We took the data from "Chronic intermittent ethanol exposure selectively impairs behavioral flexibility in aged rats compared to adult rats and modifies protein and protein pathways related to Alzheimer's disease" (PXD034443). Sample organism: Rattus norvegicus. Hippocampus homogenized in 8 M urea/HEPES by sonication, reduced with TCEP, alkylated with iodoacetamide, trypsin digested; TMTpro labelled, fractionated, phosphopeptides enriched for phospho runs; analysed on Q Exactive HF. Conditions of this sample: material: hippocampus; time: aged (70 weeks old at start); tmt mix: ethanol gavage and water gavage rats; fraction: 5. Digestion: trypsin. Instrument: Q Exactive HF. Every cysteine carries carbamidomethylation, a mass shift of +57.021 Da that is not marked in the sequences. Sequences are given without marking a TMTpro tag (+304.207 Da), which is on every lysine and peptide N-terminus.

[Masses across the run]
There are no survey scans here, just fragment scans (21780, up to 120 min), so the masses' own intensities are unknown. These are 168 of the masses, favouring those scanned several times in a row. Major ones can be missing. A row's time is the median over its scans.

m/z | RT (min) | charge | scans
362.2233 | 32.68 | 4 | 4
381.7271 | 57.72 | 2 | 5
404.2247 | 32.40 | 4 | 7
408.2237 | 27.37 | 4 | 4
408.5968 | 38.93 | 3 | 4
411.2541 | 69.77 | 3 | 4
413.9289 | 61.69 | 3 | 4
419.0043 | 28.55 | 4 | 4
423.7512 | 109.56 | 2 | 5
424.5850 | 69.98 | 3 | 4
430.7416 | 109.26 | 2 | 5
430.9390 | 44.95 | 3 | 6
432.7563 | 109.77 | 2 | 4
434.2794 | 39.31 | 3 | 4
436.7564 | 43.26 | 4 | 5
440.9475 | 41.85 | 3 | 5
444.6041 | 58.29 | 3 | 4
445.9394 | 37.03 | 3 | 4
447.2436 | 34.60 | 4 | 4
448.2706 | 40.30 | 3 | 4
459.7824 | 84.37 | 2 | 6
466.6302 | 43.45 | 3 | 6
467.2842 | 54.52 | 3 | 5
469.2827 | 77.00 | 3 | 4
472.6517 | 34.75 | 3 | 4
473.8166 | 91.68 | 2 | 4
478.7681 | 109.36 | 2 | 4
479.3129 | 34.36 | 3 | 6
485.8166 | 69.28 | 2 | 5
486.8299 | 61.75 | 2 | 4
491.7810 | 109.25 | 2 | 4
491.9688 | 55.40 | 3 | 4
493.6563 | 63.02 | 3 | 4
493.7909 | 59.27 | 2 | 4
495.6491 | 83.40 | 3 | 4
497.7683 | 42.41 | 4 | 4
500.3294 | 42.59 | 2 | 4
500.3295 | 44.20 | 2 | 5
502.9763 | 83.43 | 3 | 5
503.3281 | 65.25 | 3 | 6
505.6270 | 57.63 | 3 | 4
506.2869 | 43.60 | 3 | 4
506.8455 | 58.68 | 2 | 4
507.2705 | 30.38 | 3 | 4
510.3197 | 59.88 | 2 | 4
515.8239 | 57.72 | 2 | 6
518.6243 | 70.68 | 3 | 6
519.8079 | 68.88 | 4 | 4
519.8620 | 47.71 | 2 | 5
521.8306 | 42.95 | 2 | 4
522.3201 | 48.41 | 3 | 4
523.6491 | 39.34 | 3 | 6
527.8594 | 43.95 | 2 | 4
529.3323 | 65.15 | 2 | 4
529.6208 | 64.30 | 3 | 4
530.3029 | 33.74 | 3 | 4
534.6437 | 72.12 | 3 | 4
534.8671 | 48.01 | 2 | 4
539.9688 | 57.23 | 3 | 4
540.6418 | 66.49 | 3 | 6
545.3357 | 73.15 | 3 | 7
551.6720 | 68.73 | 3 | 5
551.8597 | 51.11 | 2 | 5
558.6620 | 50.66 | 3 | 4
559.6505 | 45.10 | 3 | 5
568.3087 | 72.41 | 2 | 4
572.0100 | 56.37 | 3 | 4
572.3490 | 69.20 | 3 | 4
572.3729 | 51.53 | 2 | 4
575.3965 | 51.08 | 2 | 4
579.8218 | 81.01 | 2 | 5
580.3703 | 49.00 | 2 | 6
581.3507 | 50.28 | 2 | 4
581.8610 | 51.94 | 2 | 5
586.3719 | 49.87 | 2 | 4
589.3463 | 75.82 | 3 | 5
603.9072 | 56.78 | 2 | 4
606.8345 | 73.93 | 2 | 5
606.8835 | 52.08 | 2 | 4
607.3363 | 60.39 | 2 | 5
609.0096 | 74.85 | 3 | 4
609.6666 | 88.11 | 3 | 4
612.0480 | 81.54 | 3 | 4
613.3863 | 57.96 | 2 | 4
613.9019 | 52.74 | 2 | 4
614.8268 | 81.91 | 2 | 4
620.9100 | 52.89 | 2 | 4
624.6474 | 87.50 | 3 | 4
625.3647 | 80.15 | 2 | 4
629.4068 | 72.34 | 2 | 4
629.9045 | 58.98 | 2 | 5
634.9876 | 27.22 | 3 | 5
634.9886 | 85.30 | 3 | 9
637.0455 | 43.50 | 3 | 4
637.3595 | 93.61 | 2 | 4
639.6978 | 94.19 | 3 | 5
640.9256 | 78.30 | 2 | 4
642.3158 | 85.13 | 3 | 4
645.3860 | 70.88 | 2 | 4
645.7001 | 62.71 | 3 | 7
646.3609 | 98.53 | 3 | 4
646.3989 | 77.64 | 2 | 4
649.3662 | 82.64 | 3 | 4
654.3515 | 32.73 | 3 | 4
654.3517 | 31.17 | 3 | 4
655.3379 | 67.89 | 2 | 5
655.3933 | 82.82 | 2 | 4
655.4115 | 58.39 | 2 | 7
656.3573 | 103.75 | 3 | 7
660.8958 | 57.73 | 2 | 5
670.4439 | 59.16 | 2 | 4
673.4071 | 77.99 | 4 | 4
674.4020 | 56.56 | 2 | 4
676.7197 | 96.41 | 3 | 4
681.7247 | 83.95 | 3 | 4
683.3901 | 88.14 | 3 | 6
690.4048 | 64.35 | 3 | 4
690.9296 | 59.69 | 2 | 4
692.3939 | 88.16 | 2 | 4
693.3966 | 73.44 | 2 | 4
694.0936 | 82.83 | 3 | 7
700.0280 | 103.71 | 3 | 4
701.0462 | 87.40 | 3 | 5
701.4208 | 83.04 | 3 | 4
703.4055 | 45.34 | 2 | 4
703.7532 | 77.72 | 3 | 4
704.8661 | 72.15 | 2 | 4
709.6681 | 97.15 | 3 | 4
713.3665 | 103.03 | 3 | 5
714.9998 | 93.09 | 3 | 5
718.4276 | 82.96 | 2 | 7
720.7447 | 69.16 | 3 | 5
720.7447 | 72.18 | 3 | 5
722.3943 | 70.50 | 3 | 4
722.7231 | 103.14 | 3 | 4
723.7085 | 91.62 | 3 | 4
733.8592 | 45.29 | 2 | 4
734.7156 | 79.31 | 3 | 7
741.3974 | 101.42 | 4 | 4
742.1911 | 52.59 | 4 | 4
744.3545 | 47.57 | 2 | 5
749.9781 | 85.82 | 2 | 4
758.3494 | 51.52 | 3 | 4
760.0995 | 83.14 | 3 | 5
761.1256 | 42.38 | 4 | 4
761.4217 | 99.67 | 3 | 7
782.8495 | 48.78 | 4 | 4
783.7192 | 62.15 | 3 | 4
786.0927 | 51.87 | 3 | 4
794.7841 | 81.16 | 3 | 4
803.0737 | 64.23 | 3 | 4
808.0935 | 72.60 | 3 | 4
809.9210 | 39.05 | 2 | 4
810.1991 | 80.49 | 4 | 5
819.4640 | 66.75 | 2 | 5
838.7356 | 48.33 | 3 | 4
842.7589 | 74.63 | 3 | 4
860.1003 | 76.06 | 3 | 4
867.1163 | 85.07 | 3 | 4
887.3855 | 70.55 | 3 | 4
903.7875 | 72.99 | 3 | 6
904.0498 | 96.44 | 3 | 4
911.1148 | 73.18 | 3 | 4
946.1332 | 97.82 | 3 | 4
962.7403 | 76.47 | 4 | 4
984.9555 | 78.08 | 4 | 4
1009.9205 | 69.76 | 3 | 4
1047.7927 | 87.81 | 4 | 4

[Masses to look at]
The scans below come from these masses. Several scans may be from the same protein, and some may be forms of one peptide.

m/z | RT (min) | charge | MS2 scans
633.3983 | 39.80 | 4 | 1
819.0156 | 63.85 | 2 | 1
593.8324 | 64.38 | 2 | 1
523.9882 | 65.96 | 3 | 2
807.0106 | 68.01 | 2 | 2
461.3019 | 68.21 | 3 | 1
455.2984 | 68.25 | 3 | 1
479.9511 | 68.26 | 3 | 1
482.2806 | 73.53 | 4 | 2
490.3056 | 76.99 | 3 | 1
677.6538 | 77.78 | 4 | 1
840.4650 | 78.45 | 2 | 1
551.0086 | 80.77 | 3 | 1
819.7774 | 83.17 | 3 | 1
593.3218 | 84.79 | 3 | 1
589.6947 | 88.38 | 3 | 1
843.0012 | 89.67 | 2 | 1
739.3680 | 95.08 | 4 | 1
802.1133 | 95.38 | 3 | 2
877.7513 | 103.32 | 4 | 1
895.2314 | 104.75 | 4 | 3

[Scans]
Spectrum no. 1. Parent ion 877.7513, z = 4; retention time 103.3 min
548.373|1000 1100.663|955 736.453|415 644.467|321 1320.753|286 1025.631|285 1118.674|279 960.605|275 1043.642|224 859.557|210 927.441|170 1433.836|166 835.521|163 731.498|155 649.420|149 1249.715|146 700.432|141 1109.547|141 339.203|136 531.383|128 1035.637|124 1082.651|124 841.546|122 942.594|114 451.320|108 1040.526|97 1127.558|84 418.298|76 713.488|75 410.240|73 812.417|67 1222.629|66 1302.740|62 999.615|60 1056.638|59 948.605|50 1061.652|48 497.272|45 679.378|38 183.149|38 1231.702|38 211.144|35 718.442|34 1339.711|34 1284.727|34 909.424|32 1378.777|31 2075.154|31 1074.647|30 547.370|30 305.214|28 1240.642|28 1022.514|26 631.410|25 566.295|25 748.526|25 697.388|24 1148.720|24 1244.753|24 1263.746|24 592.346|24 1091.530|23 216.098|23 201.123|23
Call: ILLSQTTGMAIPLQASSLDDISLVSTPK
Confidence: 99%
Peaks accounted for: 183.149 (int. IP-28) | 201.123 (int. LS) | 211.144 (int. IP) | 216.098 (int. SQ) | 305.214 (intact tag) | 339.203 (int. PLQ) | 410.240 (int. PLQA) | 418.298 (b1) | 451.320 (y1) | 497.272 (int. PLQAS) | 531.383 (b2) | 548.373 (y2) | 631.410 (y3-18) | 644.467 (b3) | 649.420 (y3) | 713.488 (b4-18) | 718.442 (y4-18) | 731.498 (b4) | 736.453 (y4) | 835.521 (y5) | 841.546 (b5-18) | 859.557 (b5) | 942.594 (b6-18) | 948.605 (y6) | 960.605 (b6) | 1035.637 (y7) | 1043.642 (b7-18) | 1061.652 (b7) | 1100.663 (b8-18) | 1118.674 (b8) | 1148.720 (y8) | 1231.702 (b9-18) | 1249.715 (b9) | 1263.746 (y9) | 1302.740 (b10-18) | 1320.753 (b10) | 1378.777 (y10) | 1433.836 (b11) | 2075.154 (y17)

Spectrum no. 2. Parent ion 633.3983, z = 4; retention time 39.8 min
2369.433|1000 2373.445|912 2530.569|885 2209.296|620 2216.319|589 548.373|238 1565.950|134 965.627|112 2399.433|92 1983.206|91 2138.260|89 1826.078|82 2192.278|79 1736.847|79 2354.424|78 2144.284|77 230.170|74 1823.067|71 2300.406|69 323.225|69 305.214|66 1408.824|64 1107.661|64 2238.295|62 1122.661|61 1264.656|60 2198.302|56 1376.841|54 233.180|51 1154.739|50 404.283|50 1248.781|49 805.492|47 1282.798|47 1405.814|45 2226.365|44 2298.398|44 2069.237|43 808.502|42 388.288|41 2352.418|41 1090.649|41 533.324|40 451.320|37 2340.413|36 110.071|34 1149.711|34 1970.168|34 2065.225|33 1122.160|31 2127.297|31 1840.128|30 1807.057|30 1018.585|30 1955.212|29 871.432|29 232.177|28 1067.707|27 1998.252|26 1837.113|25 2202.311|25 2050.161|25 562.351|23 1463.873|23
Call: VEKPSVQSSKPK
Confidence: 90%
Peaks accounted for: 305.214 (intact tag) | 404.283 (b1) | 451.320 (y1) | 533.324 (b2) | 548.373 (y2) | 965.627 (b3) | 1067.707 (y4) | 1149.711 (b5) | 1154.739 (y5) | 1248.781 (b6) | 1282.798 (y6) | 1376.841 (b7) | 1463.873 (b8) | 1565.950 (y9) | 1955.212 (a10) | 1983.206 (b10) | 1998.252 (y10) | 2127.297 (y11) | 2530.569 (precursor)

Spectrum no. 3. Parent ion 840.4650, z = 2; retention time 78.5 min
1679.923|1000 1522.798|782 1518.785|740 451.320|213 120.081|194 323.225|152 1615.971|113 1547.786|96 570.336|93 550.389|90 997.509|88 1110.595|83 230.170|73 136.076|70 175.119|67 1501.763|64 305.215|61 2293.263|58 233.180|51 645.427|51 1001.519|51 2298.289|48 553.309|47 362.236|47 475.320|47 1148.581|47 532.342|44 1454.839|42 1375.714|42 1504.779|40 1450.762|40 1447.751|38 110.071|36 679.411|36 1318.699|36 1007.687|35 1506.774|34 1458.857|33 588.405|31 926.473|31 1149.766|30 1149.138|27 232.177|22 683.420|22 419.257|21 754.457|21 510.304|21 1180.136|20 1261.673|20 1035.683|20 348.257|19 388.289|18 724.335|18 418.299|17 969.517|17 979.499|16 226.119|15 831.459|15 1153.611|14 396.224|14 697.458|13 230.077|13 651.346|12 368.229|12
Call: GGLFCSALPGAGLR
Confidence: 99%
Peaks accounted for: 120.081 (imm(F)) | 175.119 (y1) | 305.215 (intact tag) | 362.236 (b1) | 419.257 (b2) | 532.342 (b3) | 553.309 (y6-17) | 570.336 (y6) | 679.411 (b4) | 683.420 (y7) | 754.457 (y8) | 831.459 (precursor-18(2+)) | 926.473 (b6) | 969.517 (a7) | 979.499 (b7-18) | 997.509 (b7) | 1001.519 (y10) | 1110.595 (b8) | 1148.581 (y11) | 1261.673 (y12) | 1318.699 (y13) | 1679.923 (precursor)

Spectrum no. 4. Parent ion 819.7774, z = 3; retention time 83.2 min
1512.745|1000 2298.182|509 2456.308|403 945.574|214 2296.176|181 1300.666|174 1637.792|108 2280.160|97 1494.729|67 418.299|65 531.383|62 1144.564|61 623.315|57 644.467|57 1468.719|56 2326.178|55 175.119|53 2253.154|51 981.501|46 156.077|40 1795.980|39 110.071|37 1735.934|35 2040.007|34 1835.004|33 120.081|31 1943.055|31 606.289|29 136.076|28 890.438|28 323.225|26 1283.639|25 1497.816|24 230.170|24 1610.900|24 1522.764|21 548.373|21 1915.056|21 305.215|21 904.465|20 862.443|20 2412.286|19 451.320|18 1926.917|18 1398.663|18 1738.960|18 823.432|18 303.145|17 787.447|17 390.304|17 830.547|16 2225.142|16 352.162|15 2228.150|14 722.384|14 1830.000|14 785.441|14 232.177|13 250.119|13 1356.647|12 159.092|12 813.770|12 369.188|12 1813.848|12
Call: LILWDPDRYGTTVPYTSR
Confidence: 99%
Peaks accounted for: 136.076 (imm(Y)) | 159.092 (imm(W)) | 175.119 (y1) | 305.215 (intact tag) | 369.188 (int. PDR) | 390.304 (a1) | 418.299 (b1) | 531.383 (b2) | 606.289 (y5-17) | 623.315 (y5) | 644.467 (b3) | 722.384 (y6) | 813.770 (precursor-18(3+)) | 823.432 (y7) | 830.547 (b4) | 945.574 (b5) | 981.501 (y9) | 1144.564 (y10) | 1283.639 (y11-17) | 1300.666 (y11) | 1398.663 (y12-17) | 1494.729 (y13-18) | 1512.745 (y13) | 1735.934 (b12) | 1813.848 (y15) | 1835.004 (b13) | 2040.007 (y17)

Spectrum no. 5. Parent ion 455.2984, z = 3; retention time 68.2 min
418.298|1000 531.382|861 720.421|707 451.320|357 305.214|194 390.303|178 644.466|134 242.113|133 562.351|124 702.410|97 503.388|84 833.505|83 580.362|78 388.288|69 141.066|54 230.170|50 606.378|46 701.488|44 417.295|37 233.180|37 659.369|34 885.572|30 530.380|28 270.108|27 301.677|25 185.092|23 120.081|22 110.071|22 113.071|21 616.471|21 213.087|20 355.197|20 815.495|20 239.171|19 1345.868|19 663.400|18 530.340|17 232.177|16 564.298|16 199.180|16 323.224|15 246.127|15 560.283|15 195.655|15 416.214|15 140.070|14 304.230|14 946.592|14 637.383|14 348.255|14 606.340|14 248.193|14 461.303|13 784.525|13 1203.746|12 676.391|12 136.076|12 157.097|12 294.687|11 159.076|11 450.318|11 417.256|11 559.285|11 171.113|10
Call: LLLGT[Dehydrated]EK
Confidence: 85%
Peaks accounted for: 113.071 (int. GT[Dehydrated]-28) | 141.066 (int. GT[Dehydrated]) | 171.113 (int. LG) | 185.092 (int. T[Dehydrated]E-28) | 213.087 (int. T[Dehydrated]E) | 270.108 (int. GT[Dehydrated]E) | 305.214 (intact tag) | 390.303 (a1) | 417.256 (y5(2+)) | 418.298 (b1) | 451.320 (y1) | 503.388 (a2) | 531.382 (b2) | 562.351 (y2-18) | 580.362 (y2) | 616.471 (a3) | 644.466 (b3) | 663.400 (y3) | 701.488 (b4) | 702.410 (y4-18) | 720.421 (y4) | 784.525 (b5) | 815.495 (y5-18) | 833.505 (y5) | 946.592 (y6)

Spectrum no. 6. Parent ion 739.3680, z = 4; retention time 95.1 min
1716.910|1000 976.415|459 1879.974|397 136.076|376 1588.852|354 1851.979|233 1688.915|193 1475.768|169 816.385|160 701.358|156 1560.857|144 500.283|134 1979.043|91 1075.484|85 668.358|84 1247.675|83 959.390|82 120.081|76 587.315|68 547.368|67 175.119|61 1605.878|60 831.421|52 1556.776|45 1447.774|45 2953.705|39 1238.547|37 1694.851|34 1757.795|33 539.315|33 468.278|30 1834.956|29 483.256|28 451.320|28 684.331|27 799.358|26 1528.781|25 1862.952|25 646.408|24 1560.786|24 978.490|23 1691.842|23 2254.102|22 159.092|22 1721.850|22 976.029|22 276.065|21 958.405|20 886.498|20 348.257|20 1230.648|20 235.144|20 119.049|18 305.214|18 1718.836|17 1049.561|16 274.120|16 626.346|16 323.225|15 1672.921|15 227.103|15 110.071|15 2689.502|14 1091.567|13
Call: YAEYFLRPMLQYVCDNSPEVR
Confidence: 99%
Peaks accounted for: 120.081 (imm(F)) | 136.076 (imm(Y)) | 175.119 (y1) | 227.103 (int. PE) | 276.065 (int. CD) | 305.214 (intact tag) | 468.278 (b1) | 483.256 (y4-17) | 500.283 (y4) | 539.315 (b2) | 587.315 (y5) | 668.358 (b3) | 684.331 (y6-17) | 701.358 (y6) | 799.358 (y7-17) | 816.385 (y7) | 831.421 (b4) | 958.405 (y8-18) | 959.390 (y8-17) | 976.415 (y8) | 978.490 (b5) | 1075.484 (y9) | 1091.567 (b6) | 1230.648 (b7-17) | 1238.547 (y10) | 1247.675 (b7) | 1447.774 (a9) | 1475.768 (b9) | 1560.857 (a10) | 1588.852 (b10) | 1688.915 (a11) | 1716.910 (b11) | 1851.979 (a12) | 1862.952 (b12-17) | 1879.974 (b12) | 1979.043 (b13) | 2254.102 (b15)

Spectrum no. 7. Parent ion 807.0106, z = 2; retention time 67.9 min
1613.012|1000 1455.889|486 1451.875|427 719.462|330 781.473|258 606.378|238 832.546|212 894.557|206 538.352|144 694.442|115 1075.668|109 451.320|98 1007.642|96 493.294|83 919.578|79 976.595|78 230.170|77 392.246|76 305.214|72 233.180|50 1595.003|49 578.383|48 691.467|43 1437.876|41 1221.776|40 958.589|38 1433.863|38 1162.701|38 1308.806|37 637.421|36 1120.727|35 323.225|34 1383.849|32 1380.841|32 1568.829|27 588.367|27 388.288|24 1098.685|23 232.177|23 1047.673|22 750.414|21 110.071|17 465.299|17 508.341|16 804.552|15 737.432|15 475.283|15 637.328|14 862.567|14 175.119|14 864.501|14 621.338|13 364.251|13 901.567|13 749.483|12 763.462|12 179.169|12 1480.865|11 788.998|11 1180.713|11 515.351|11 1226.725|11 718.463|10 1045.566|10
Call: STLIISGVSK
Confidence: 99%
Peaks accounted for: 305.214 (intact tag) | 364.251 (a1) | 392.246 (b1) | 451.320 (y1) | 465.299 (a2) | 475.283 (b2-18) | 493.294 (b2) | 538.352 (y2) | 578.383 (a3) | 588.367 (b3-18) | 606.378 (b3) | 637.421 (y3) | 691.467 (a4) | 694.442 (y4) | 719.462 (b4) | 763.462 (y5-18) | 781.473 (y5) | 804.552 (a5) | 832.546 (b5) | 894.557 (y6) | 901.567 (b6-18) | 919.578 (b6) | 958.589 (b7-18) | 976.595 (b7) | 1007.642 (y7) | 1047.673 (a8) | 1075.668 (b8) | 1120.727 (y8) | 1162.701 (b9) | 1221.776 (y9) | 1613.012 (precursor)

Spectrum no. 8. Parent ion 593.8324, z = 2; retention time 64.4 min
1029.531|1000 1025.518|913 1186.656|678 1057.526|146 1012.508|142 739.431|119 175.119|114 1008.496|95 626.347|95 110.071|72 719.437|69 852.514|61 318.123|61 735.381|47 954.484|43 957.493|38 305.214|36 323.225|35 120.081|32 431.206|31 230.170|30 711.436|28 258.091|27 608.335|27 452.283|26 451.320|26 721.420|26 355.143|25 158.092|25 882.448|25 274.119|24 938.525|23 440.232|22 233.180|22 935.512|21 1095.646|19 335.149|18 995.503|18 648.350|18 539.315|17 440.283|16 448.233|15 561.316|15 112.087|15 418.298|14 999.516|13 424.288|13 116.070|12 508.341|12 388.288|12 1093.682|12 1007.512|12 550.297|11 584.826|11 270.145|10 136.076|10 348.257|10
Call: FSSILCR
Confidence: 99%
Peaks accounted for: 112.087 (imm(R-17)) | 120.081 (imm(F)) | 158.092 (y1-17) | 175.119 (y1) | 305.214 (intact tag) | 318.123 (y2-17) | 335.149 (y2) | 424.288 (a1) | 431.206 (y3-17) | 448.233 (y3) | 452.283 (b1) | 539.315 (b2) | 561.316 (y4) | 584.826 (precursor-18(2+)) | 608.335 (b3-18) | 626.347 (b3) | 648.350 (y5) | 711.436 (a4) | 721.420 (b4-18) | 735.381 (y6) | 739.431 (b4) | 852.514 (b5) | 1186.656 (precursor)

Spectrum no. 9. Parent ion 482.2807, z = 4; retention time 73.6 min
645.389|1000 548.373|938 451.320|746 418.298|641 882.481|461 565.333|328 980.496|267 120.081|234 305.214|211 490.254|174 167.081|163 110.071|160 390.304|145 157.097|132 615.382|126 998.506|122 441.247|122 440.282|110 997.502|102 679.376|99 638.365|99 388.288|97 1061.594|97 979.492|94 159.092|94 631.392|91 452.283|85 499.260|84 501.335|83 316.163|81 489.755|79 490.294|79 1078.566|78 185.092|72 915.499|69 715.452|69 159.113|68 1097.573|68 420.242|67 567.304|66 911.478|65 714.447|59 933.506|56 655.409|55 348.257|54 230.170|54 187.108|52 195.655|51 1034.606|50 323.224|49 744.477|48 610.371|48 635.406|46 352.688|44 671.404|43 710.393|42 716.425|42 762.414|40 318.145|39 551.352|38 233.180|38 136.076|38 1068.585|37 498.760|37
Call: IM[Oxidation]NT[Dehydrated]FSVVPSPK
Confidence: 55%
Next best: IM[Oxidation]NTFS[Dehydrated]VVPSPK 30%
These differ only in where the modification sits.
Peaks accounted for (top candidate): 120.081 (imm(F)) | 305.214 (intact tag) | 318.145 (int. T[Dehydrated]FS) | 390.304 (a1) | 418.298 (b1) | 451.320 (y1) | 501.335 (b2-64) | 548.373 (y2) | 565.333 (b2) | 615.382 (b3-64) | 635.406 (y3) | 679.376 (b3) | 714.447 (y4-18) | 762.414 (b4) | 979.492 (b6-17)

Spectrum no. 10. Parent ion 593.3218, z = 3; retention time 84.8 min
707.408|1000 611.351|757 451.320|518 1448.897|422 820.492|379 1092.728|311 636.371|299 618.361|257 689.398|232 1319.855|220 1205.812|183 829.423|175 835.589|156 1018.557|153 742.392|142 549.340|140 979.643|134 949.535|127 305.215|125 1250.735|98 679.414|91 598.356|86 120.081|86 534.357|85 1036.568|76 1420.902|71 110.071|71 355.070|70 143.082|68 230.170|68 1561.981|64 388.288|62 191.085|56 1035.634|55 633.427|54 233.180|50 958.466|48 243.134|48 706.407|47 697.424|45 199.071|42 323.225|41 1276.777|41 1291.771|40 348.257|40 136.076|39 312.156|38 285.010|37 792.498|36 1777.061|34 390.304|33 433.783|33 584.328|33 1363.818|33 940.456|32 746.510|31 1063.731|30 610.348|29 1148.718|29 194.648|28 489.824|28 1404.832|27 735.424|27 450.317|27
Call: LMSALESMCK
Confidence: 99%
Peaks accounted for: 243.134 (int. LE) | 305.215 (intact tag) | 390.304 (a1) | 451.320 (y1) | 549.340 (b2) | 611.351 (y2) | 618.361 (b3-18) | 636.371 (b3) | 679.414 (a4) | 689.398 (b4-18) | 707.408 (b4) | 742.392 (y3) | 792.498 (a5) | 820.492 (b5) | 829.423 (y4) | 940.456 (y5-18) | 949.535 (b6) | 958.466 (y5) | 1018.557 (b7-18) | 1036.568 (b7)

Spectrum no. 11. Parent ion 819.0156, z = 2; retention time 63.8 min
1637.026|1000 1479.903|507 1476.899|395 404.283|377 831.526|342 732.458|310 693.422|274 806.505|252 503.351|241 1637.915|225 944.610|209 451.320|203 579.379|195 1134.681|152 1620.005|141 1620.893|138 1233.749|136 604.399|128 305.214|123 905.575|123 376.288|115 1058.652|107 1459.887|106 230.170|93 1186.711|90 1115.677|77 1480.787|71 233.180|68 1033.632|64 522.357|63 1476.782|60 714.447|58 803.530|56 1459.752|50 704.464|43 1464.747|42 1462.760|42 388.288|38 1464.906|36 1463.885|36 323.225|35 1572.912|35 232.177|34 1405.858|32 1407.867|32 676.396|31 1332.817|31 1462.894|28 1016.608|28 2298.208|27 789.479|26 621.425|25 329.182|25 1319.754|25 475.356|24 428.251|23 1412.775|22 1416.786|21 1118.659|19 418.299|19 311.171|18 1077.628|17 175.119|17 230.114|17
Call: VVTQVINGAK
Confidence: 99%
Peaks accounted for: 230.114 (int. TQ) | 305.214 (intact tag) | 311.171 (int. VTQ-18) | 329.182 (int. VTQ) | 376.288 (a1) | 404.283 (b1) | 428.251 (int. VTQV) | 451.320 (y1) | 475.356 (a2) | 503.351 (b2) | 522.357 (y2) | 579.379 (y3) | 604.399 (b3) | 676.396 (y4-17) | 693.422 (y4) | 704.464 (a4) | 714.447 (b4-18) | 732.458 (b4) | 789.479 (y5-17) | 803.530 (a5) | 806.505 (y5) | 831.526 (b5) | 905.575 (y6) | 944.610 (b6) | 1016.608 (y7-17) | 1033.632 (y7) | 1058.652 (b7) | 1115.677 (b8) | 1134.681 (y8) | 1186.711 (b9) | 1233.749 (y9) | 1637.026 (precursor)

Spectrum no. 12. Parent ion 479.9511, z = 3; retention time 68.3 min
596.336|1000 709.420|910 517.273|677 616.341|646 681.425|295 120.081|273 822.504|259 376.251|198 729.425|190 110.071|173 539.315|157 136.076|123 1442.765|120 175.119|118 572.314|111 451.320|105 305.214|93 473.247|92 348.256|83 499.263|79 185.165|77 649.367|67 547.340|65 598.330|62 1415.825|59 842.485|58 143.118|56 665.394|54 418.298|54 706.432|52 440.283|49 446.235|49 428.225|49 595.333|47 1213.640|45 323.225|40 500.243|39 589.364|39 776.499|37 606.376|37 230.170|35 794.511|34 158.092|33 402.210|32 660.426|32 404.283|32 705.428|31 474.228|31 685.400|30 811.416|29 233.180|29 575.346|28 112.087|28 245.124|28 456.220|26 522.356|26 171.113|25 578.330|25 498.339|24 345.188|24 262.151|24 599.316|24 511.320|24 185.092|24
Call: AYGLLVATT[Dehydrated]SR
Confidence: 70%
Next best: AYGLLVAT[Dehydrated]TSR 15%
These differ only in where the modification sits.
Peaks accounted for (top candidate): 112.087 (imm(R-17)) | 136.076 (imm(Y)) | 143.118 (int. GL-28) | 158.092 (y1-17) | 171.113 (int. GL) | 175.119 (y1) | 185.092 (int. TT[Dehydrated]) | 245.124 (y2-17) | 262.151 (y2) | 305.214 (intact tag) | 345.188 (y3) | 348.256 (a1) | 376.251 (b1) | 428.225 (y4-18) | 446.235 (y4) | 499.263 (y5-18) | 500.243 (y5-17) | 511.320 (a2) | 517.273 (y5) | 539.315 (b2) | 578.330 (b3-18) | 596.336 (b3) | 598.330 (y6-18) | 599.316 (y6-17) | 616.341 (y6) | 681.425 (a4) | 709.420 (b4) | 729.425 (y7) | 794.511 (a5) | 822.504 (b5)

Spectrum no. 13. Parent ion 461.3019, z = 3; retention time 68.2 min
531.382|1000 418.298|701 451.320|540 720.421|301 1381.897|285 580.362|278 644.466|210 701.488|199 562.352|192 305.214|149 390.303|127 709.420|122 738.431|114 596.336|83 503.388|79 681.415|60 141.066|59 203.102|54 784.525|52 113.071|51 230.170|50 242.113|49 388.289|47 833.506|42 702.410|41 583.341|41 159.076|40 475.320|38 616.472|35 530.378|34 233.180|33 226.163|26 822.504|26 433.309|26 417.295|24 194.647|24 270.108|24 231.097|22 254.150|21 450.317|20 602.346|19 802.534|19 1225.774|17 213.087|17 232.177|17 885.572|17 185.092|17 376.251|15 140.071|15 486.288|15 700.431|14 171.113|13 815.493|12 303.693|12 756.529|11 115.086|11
Compared with scan 5, the neutral mass is about 18.01 Da heavier. Shared peaks include that scan's b1, b2, b3, b4, y1 and y2. Moved by the same mass: scan 5's b5 to 802.534, y3 to 681.415, y4 to 738.431.
Call: LLLGTEK
Confidence: 99%
Peaks accounted for: 141.066 (int. GT-18) | 159.076 (int. GT) | 171.113 (int. LG) | 203.102 (int. TE-28) | 213.087 (int. TE-18) | 226.163 (y1(2+)) | 231.097 (int. TE) | 305.214 (intact tag) | 390.303 (a1) | 418.298 (b1) | 433.309 (y1-18) | 451.320 (y1) | 503.388 (a2) | 531.382 (b2) | 562.352 (y2-18) | 580.362 (y2) | 616.472 (a3) | 644.466 (b3) | 681.415 (y3) | 701.488 (b4) | 720.421 (y4-18) | 738.431 (y4) | 784.525 (b5-18) | 802.534 (b5) | 833.506 (y5-18) | 1381.897 (precursor)

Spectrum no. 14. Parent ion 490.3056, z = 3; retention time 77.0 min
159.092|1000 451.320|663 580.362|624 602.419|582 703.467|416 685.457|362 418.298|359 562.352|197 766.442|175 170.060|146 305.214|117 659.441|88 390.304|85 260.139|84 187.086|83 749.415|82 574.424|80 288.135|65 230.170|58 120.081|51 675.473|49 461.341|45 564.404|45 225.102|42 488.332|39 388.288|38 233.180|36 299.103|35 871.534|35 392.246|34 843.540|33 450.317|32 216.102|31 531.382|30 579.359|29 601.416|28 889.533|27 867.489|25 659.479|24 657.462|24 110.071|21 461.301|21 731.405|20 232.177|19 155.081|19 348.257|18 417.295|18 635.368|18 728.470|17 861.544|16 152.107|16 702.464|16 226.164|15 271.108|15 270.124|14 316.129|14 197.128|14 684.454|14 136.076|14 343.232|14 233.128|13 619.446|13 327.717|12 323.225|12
Call: LALTWEK
Confidence: 98%
Peaks accounted for: 159.092 (imm(W)) | 226.164 (y1(2+)) | 260.139 (int. TW-28) | 270.124 (int. TW-18) | 288.135 (int. TW) | 305.214 (intact tag) | 316.129 (int. WE) | 390.304 (a1) | 418.298 (b1) | 451.320 (y1) | 461.341 (a2) | 562.352 (y2-18) | 574.424 (a3) | 580.362 (y2) | 602.419 (b3) | 675.473 (a4) | 685.457 (b4-18) | 703.467 (b4) | 749.415 (y3-17) | 766.442 (y3) | 867.489 (y4) | 871.534 (b5-18)

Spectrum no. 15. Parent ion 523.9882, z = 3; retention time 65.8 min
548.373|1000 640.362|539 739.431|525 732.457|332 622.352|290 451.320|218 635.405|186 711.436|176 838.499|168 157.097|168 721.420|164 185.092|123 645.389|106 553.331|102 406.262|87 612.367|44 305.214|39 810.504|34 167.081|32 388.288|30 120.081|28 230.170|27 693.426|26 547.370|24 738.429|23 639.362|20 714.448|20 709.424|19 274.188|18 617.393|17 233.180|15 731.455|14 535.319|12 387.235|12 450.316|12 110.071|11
Call: TFSVVPSPK
Confidence: 99%
Peaks accounted for: 120.081 (imm(F)) | 157.097 (int. PS-28) | 167.081 (int. PS-18) | 185.092 (int. PS) | 305.214 (intact tag) | 406.262 (b1) | 451.320 (y1) | 535.319 (b2-18) | 548.373 (y2) | 553.331 (b2) | 612.367 (a3) | 617.393 (y3-18) | 622.352 (b3-18) | 635.405 (y3) | 640.362 (b3) | 711.436 (a4) | 714.448 (y4-18) | 721.420 (b4-18) | 732.457 (y4) | 739.431 (b4) | 810.504 (a5) | 838.499 (b5)

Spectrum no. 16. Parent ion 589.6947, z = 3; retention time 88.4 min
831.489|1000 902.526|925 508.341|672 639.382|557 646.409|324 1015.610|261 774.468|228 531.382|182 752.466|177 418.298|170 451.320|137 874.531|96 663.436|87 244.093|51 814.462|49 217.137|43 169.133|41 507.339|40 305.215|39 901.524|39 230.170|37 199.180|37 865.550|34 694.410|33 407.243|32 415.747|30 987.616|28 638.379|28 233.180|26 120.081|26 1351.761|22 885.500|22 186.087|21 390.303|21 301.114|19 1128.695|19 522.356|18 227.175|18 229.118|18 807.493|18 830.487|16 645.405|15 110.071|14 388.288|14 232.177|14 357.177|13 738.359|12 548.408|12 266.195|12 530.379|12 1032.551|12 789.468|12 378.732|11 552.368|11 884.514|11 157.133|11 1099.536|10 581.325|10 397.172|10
Call: LLDQGALLMGK
Confidence: 99%
Peaks accounted for: 186.087 (int. QG) | 199.180 (int. LL-28) | 227.175 (int. LL) | 229.118 (int. LD) | 244.093 (int. DQ) | 301.114 (int. DQG) | 305.215 (intact tag) | 357.177 (int. LDQ) | 390.303 (a1) | 418.298 (b1) | 451.320 (y1) | 508.341 (y2) | 531.382 (b2) | 639.382 (y3) | 646.409 (b3) | 752.466 (y4) | 774.468 (b4) | 814.462 (b5-17) | 831.489 (b5) | 865.550 (y5) | 874.531 (a6) | 884.514 (b6-18) | 885.500 (b6-17) | 902.526 (b6) | 987.616 (a7) | 1015.610 (b7) | 1128.695 (b8)

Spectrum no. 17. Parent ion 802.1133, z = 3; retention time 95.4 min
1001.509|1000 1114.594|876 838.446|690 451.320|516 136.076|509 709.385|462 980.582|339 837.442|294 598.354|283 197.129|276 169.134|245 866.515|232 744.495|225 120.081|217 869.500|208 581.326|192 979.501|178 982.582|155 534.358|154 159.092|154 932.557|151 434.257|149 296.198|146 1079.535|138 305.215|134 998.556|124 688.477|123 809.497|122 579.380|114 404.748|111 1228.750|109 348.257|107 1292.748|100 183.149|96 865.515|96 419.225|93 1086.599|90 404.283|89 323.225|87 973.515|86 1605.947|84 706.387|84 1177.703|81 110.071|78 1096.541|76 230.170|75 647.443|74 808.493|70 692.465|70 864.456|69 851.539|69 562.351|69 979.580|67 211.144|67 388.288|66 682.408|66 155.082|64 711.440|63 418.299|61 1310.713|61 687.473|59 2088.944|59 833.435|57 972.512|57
Call: EFQQYLPVVMGPLM[Oxidation]K
Confidence: 99%
Peaks accounted for: 120.081 (imm(F)) | 136.076 (imm(Y)) | 296.198 (int. PVV) | 305.215 (intact tag) | 404.748 (y4(2+)) | 434.257 (b1) | 451.320 (y1) | 534.358 (y2-64) | 581.326 (b2) | 598.354 (y2) | 647.443 (y3-64) | 709.385 (b3) | 711.440 (y3) | 744.495 (y4-64) | 808.493 (y4) | 837.442 (b4) | 865.515 (y5) | 932.557 (y6-64)

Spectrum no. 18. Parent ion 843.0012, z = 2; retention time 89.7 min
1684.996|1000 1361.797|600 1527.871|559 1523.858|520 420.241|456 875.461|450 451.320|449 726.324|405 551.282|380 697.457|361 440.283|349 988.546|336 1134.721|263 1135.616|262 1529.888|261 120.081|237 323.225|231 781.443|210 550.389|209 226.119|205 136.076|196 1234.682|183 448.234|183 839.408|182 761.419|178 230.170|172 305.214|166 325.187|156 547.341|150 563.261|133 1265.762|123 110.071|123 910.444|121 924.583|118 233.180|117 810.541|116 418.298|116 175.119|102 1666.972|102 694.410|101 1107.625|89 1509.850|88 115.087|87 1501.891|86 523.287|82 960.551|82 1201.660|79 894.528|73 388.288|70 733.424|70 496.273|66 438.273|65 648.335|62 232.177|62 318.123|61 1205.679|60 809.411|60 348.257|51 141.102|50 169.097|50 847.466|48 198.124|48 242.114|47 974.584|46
Call: DMPLNIFVK
Confidence: 99%
Peaks accounted for: 120.081 (imm(F)) | 305.214 (intact tag) | 325.187 (int. PLN) | 420.241 (b1) | 438.273 (int. PLNI) | 451.320 (y1) | 523.287 (a2) | 550.389 (y2) | 551.282 (b2) | 648.335 (b3) | 697.457 (y3) | 733.424 (a4) | 761.419 (b4) | 810.541 (y4) | 847.466 (a5) | 875.461 (b5) | 924.583 (y5) | 960.551 (a6) | 988.546 (b6) | 1107.625 (a7) | 1134.721 (y7) | 1135.616 (b7) | 1234.682 (b8) | 1265.762 (y8) | 1684.996 (precursor)

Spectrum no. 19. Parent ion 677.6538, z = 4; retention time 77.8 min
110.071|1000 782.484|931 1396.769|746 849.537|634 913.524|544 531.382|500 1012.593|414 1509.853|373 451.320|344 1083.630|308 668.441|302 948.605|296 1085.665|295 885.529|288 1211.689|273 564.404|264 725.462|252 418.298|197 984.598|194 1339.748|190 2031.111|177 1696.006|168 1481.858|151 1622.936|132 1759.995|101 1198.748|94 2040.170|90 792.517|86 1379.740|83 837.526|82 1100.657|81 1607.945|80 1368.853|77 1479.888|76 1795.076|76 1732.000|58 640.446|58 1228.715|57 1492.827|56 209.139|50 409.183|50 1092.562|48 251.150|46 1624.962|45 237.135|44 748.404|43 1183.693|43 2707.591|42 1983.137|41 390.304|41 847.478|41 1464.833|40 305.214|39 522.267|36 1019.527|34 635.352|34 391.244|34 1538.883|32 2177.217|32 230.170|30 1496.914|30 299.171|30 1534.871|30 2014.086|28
Call: ILHGGMVAQQGLLHVGDIIK
Confidence: 99%
Peaks accounted for: 110.071 (imm(H)) | 209.139 (int. HV-28) | 237.135 (int. HV) | 251.150 (int. LH) | 299.171 (int. VAQ) | 305.214 (intact tag) | 390.304 (a1) | 409.183 (int. HVGD) | 418.298 (b1) | 451.320 (y1) | 531.382 (b2) | 564.404 (y2) | 640.446 (a3) | 668.441 (b3) | 725.462 (b4) | 782.484 (b5) | 792.517 (y4) | 849.537 (y5) | 885.529 (a6) | 913.524 (b6) | 948.605 (y6) | 984.598 (a7) | 1012.593 (b7) | 1083.630 (b8) | 1085.665 (y7) | 1183.693 (a9) | 1198.748 (y8) | 1211.689 (b9) | 1339.748 (b10) | 1368.853 (y10) | 1379.740 (b11-17) | 1396.769 (b11) | 1479.888 (y11-17) | 1481.858 (a12) | 1492.827 (b12-17) | 1496.914 (y11) | 1509.853 (b12) | 1607.945 (y12-17) | 1622.936 (b13) | 1624.962 (y12) | 1696.006 (y13) | 1732.000 (a14) | 1759.995 (b14) | 1795.076 (y14) | 1983.137 (y16) | 2014.086 (b17-17) | 2031.111 (b17) | 2040.170 (y17) | 2177.217 (y18) | 2707.591 (precursor)

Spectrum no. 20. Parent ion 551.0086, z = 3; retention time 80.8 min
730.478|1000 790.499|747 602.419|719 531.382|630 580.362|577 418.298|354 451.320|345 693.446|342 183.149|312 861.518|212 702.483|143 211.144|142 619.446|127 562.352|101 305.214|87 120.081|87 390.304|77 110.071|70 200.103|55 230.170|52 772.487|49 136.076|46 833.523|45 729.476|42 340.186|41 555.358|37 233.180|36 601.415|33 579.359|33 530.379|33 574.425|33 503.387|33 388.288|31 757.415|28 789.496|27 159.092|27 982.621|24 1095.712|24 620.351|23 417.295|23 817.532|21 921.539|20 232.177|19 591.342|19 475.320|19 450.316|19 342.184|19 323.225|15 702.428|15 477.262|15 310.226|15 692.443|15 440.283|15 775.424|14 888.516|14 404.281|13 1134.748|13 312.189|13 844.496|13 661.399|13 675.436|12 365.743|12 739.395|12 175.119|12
Call: LLAQMPLEK
Confidence: 99%
Peaks accounted for: 183.149 (int. PL-28) | 200.103 (int. AQ) | 211.144 (int. PL) | 305.214 (intact tag) | 340.186 (int. PLE) | 342.184 (int. MPL) | 390.304 (a1) | 418.298 (b1) | 451.320 (y1) | 503.387 (a2) | 531.382 (b2) | 562.352 (y2-18) | 574.425 (a3) | 580.362 (y2) | 602.419 (b3) | 675.436 (y3-18) | 693.446 (y3) | 702.483 (a4) | 730.478 (b4) | 772.487 (y4-18) | 790.499 (y4) | 833.523 (a5) | 844.496 (b5-17) | 861.518 (b5) | 921.539 (y5)

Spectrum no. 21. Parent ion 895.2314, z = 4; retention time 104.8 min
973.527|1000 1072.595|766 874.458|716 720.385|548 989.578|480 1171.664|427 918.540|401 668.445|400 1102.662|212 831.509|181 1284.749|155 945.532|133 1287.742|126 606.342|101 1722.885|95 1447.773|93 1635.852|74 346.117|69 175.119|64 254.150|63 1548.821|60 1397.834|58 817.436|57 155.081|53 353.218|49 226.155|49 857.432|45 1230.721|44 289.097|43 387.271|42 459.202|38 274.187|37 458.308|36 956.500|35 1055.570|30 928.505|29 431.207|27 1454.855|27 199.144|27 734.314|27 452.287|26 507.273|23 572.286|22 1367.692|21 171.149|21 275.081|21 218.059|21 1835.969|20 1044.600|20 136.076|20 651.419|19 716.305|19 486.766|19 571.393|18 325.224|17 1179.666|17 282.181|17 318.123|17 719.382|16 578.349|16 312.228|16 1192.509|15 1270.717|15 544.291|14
Call: DSVNPGVVVLLGCGALSSTCGQLASYPLALVR
Confidence: 99%
Peaks accounted for: 136.076 (imm(Y)) | 155.081 (int. PG) | 171.149 (int. VV-28) | 175.119 (y1) | 199.144 (int. VV) | 218.059 (int. GC) | 254.150 (int. PGV) | 274.187 (y2) | 275.081 (int. GCG) | 282.181 (int. PLA) | 289.097 (int. CGA) | 312.228 (int. VVL) | 346.117 (int. CGQ) | 353.218 (int. PGVV) | 387.271 (y3) | 452.287 (int. PGVVV) | 458.308 (y4) | 459.202 (int. CGQL) | 507.273 (b2) | 571.393 (y5) | 578.349 (a3) | 606.342 (b3) | 651.419 (y6-17) | 668.445 (y6) | 720.385 (b4) | 817.436 (b5) | 831.509 (y7) | 857.432 (b6-17) | 874.458 (b6) | 918.540 (y8) | 945.532 (a7) | 956.500 (b7-17) | 973.527 (b7) | 989.578 (y9) | 1044.600 (a8) | 1055.570 (b8-17) | 1072.595 (b8) | 1102.662 (y10) | 1171.664 (b9) | 1230.721 (y11) | 1270.717 (y12-17) | 1284.749 (b10) | 1287.742 (y12) | 1397.834 (b11) | 1447.773 (y13) | 1454.855 (b12) | 1548.821 (y14) | 1635.852 (y15) | 1722.885 (y16) | 1835.969 (y17)

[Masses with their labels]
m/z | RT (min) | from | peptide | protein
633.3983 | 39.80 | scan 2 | VEKPSVQSSKPK | Map6
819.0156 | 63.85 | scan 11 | VVTQVINGAK | Nrxn3
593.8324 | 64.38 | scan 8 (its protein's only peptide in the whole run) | FSSILCR | Gba2 (rests on one peptide)
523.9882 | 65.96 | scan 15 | TFSVVPSPK | Tubb5 (or a close relative)
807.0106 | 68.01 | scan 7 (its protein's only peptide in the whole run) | STLIISGVSK | C2cd2l (rests on one peptide)
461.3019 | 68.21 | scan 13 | LLLGTEK | Psap
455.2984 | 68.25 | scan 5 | LLLGT[Dehydrated]EK | Psap
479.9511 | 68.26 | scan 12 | AYGLLVATT[Dehydrated]SR (site uncertain) | Nrxn3
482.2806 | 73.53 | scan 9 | IM[Oxidation]NT[Dehydrated]FSVVPSPK (site uncertain) | Tubb5 (or a close relative)
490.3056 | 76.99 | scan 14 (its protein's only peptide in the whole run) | LALTWEK | Rapgef4 (rests on one peptide)
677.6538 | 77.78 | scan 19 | ILHGGMVAQQGLLHVGDIIK | Mpp2
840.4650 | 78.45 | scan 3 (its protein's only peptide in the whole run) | GGLFCSALPGAGLR | Tecpr2 (rests on one peptide)
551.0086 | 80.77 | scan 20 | LLAQMPLEK | Fry
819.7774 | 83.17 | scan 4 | LILWDPDRYGTTVPYTSR | Mpp2
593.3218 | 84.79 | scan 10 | LMSALESMCK | Gtf2i
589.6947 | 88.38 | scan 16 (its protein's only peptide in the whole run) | LLDQGALLMGK | Qrsl1 (rests on one peptide)
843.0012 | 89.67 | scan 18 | DMPLNIFVK | Fry
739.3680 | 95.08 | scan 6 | YAEYFLRPMLQYVCDNSPEVR | Ipo5
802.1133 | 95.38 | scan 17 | EFQQYLPVVMGPLM[Oxidation]K | Ipo5
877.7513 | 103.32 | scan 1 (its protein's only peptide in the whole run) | ILLSQTTGMAIPLQASSLDDISLVSTPK | Tpr (rests on one peptide)
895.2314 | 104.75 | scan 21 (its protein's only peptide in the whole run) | DSVNPGVVVLLGCGALSSTCGQLASYPLALVR | Slc25a24 (rests on one peptide)

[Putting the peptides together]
- Scans 4 and 19: 2 peptides of MAGUK p55 subfamily member 2 (Mpp2, D3ZAA9). These scans cover residues 167-186 and 370-387 of its 552 residues.
- Scans 6 and 17: 2 peptides of Importin 5 (Ipo5, A0ABK0LAL4). These scans cover residues 763-777 and 1047-1067 of its 1242 residues.
- Scans 9 and 15: 2 peptides of Tubulin beta-5 chain (Tubb5, P69897). These scans cover residues 163-174 of its 444 residues. Each could also come from a close relative.
- Scans 11 and 12: 2 peptides of Neurexin-3 (Nrxn3, Q07310). These scans cover residues 722-732 and 979-988 of its 1578 residues.
- Scans 18 and 20: 2 peptides of FRY microtubule binding protein (Fry, A0A096MKB4). These scans cover residues 494-502 and 2114-2122 of its 3056 residues.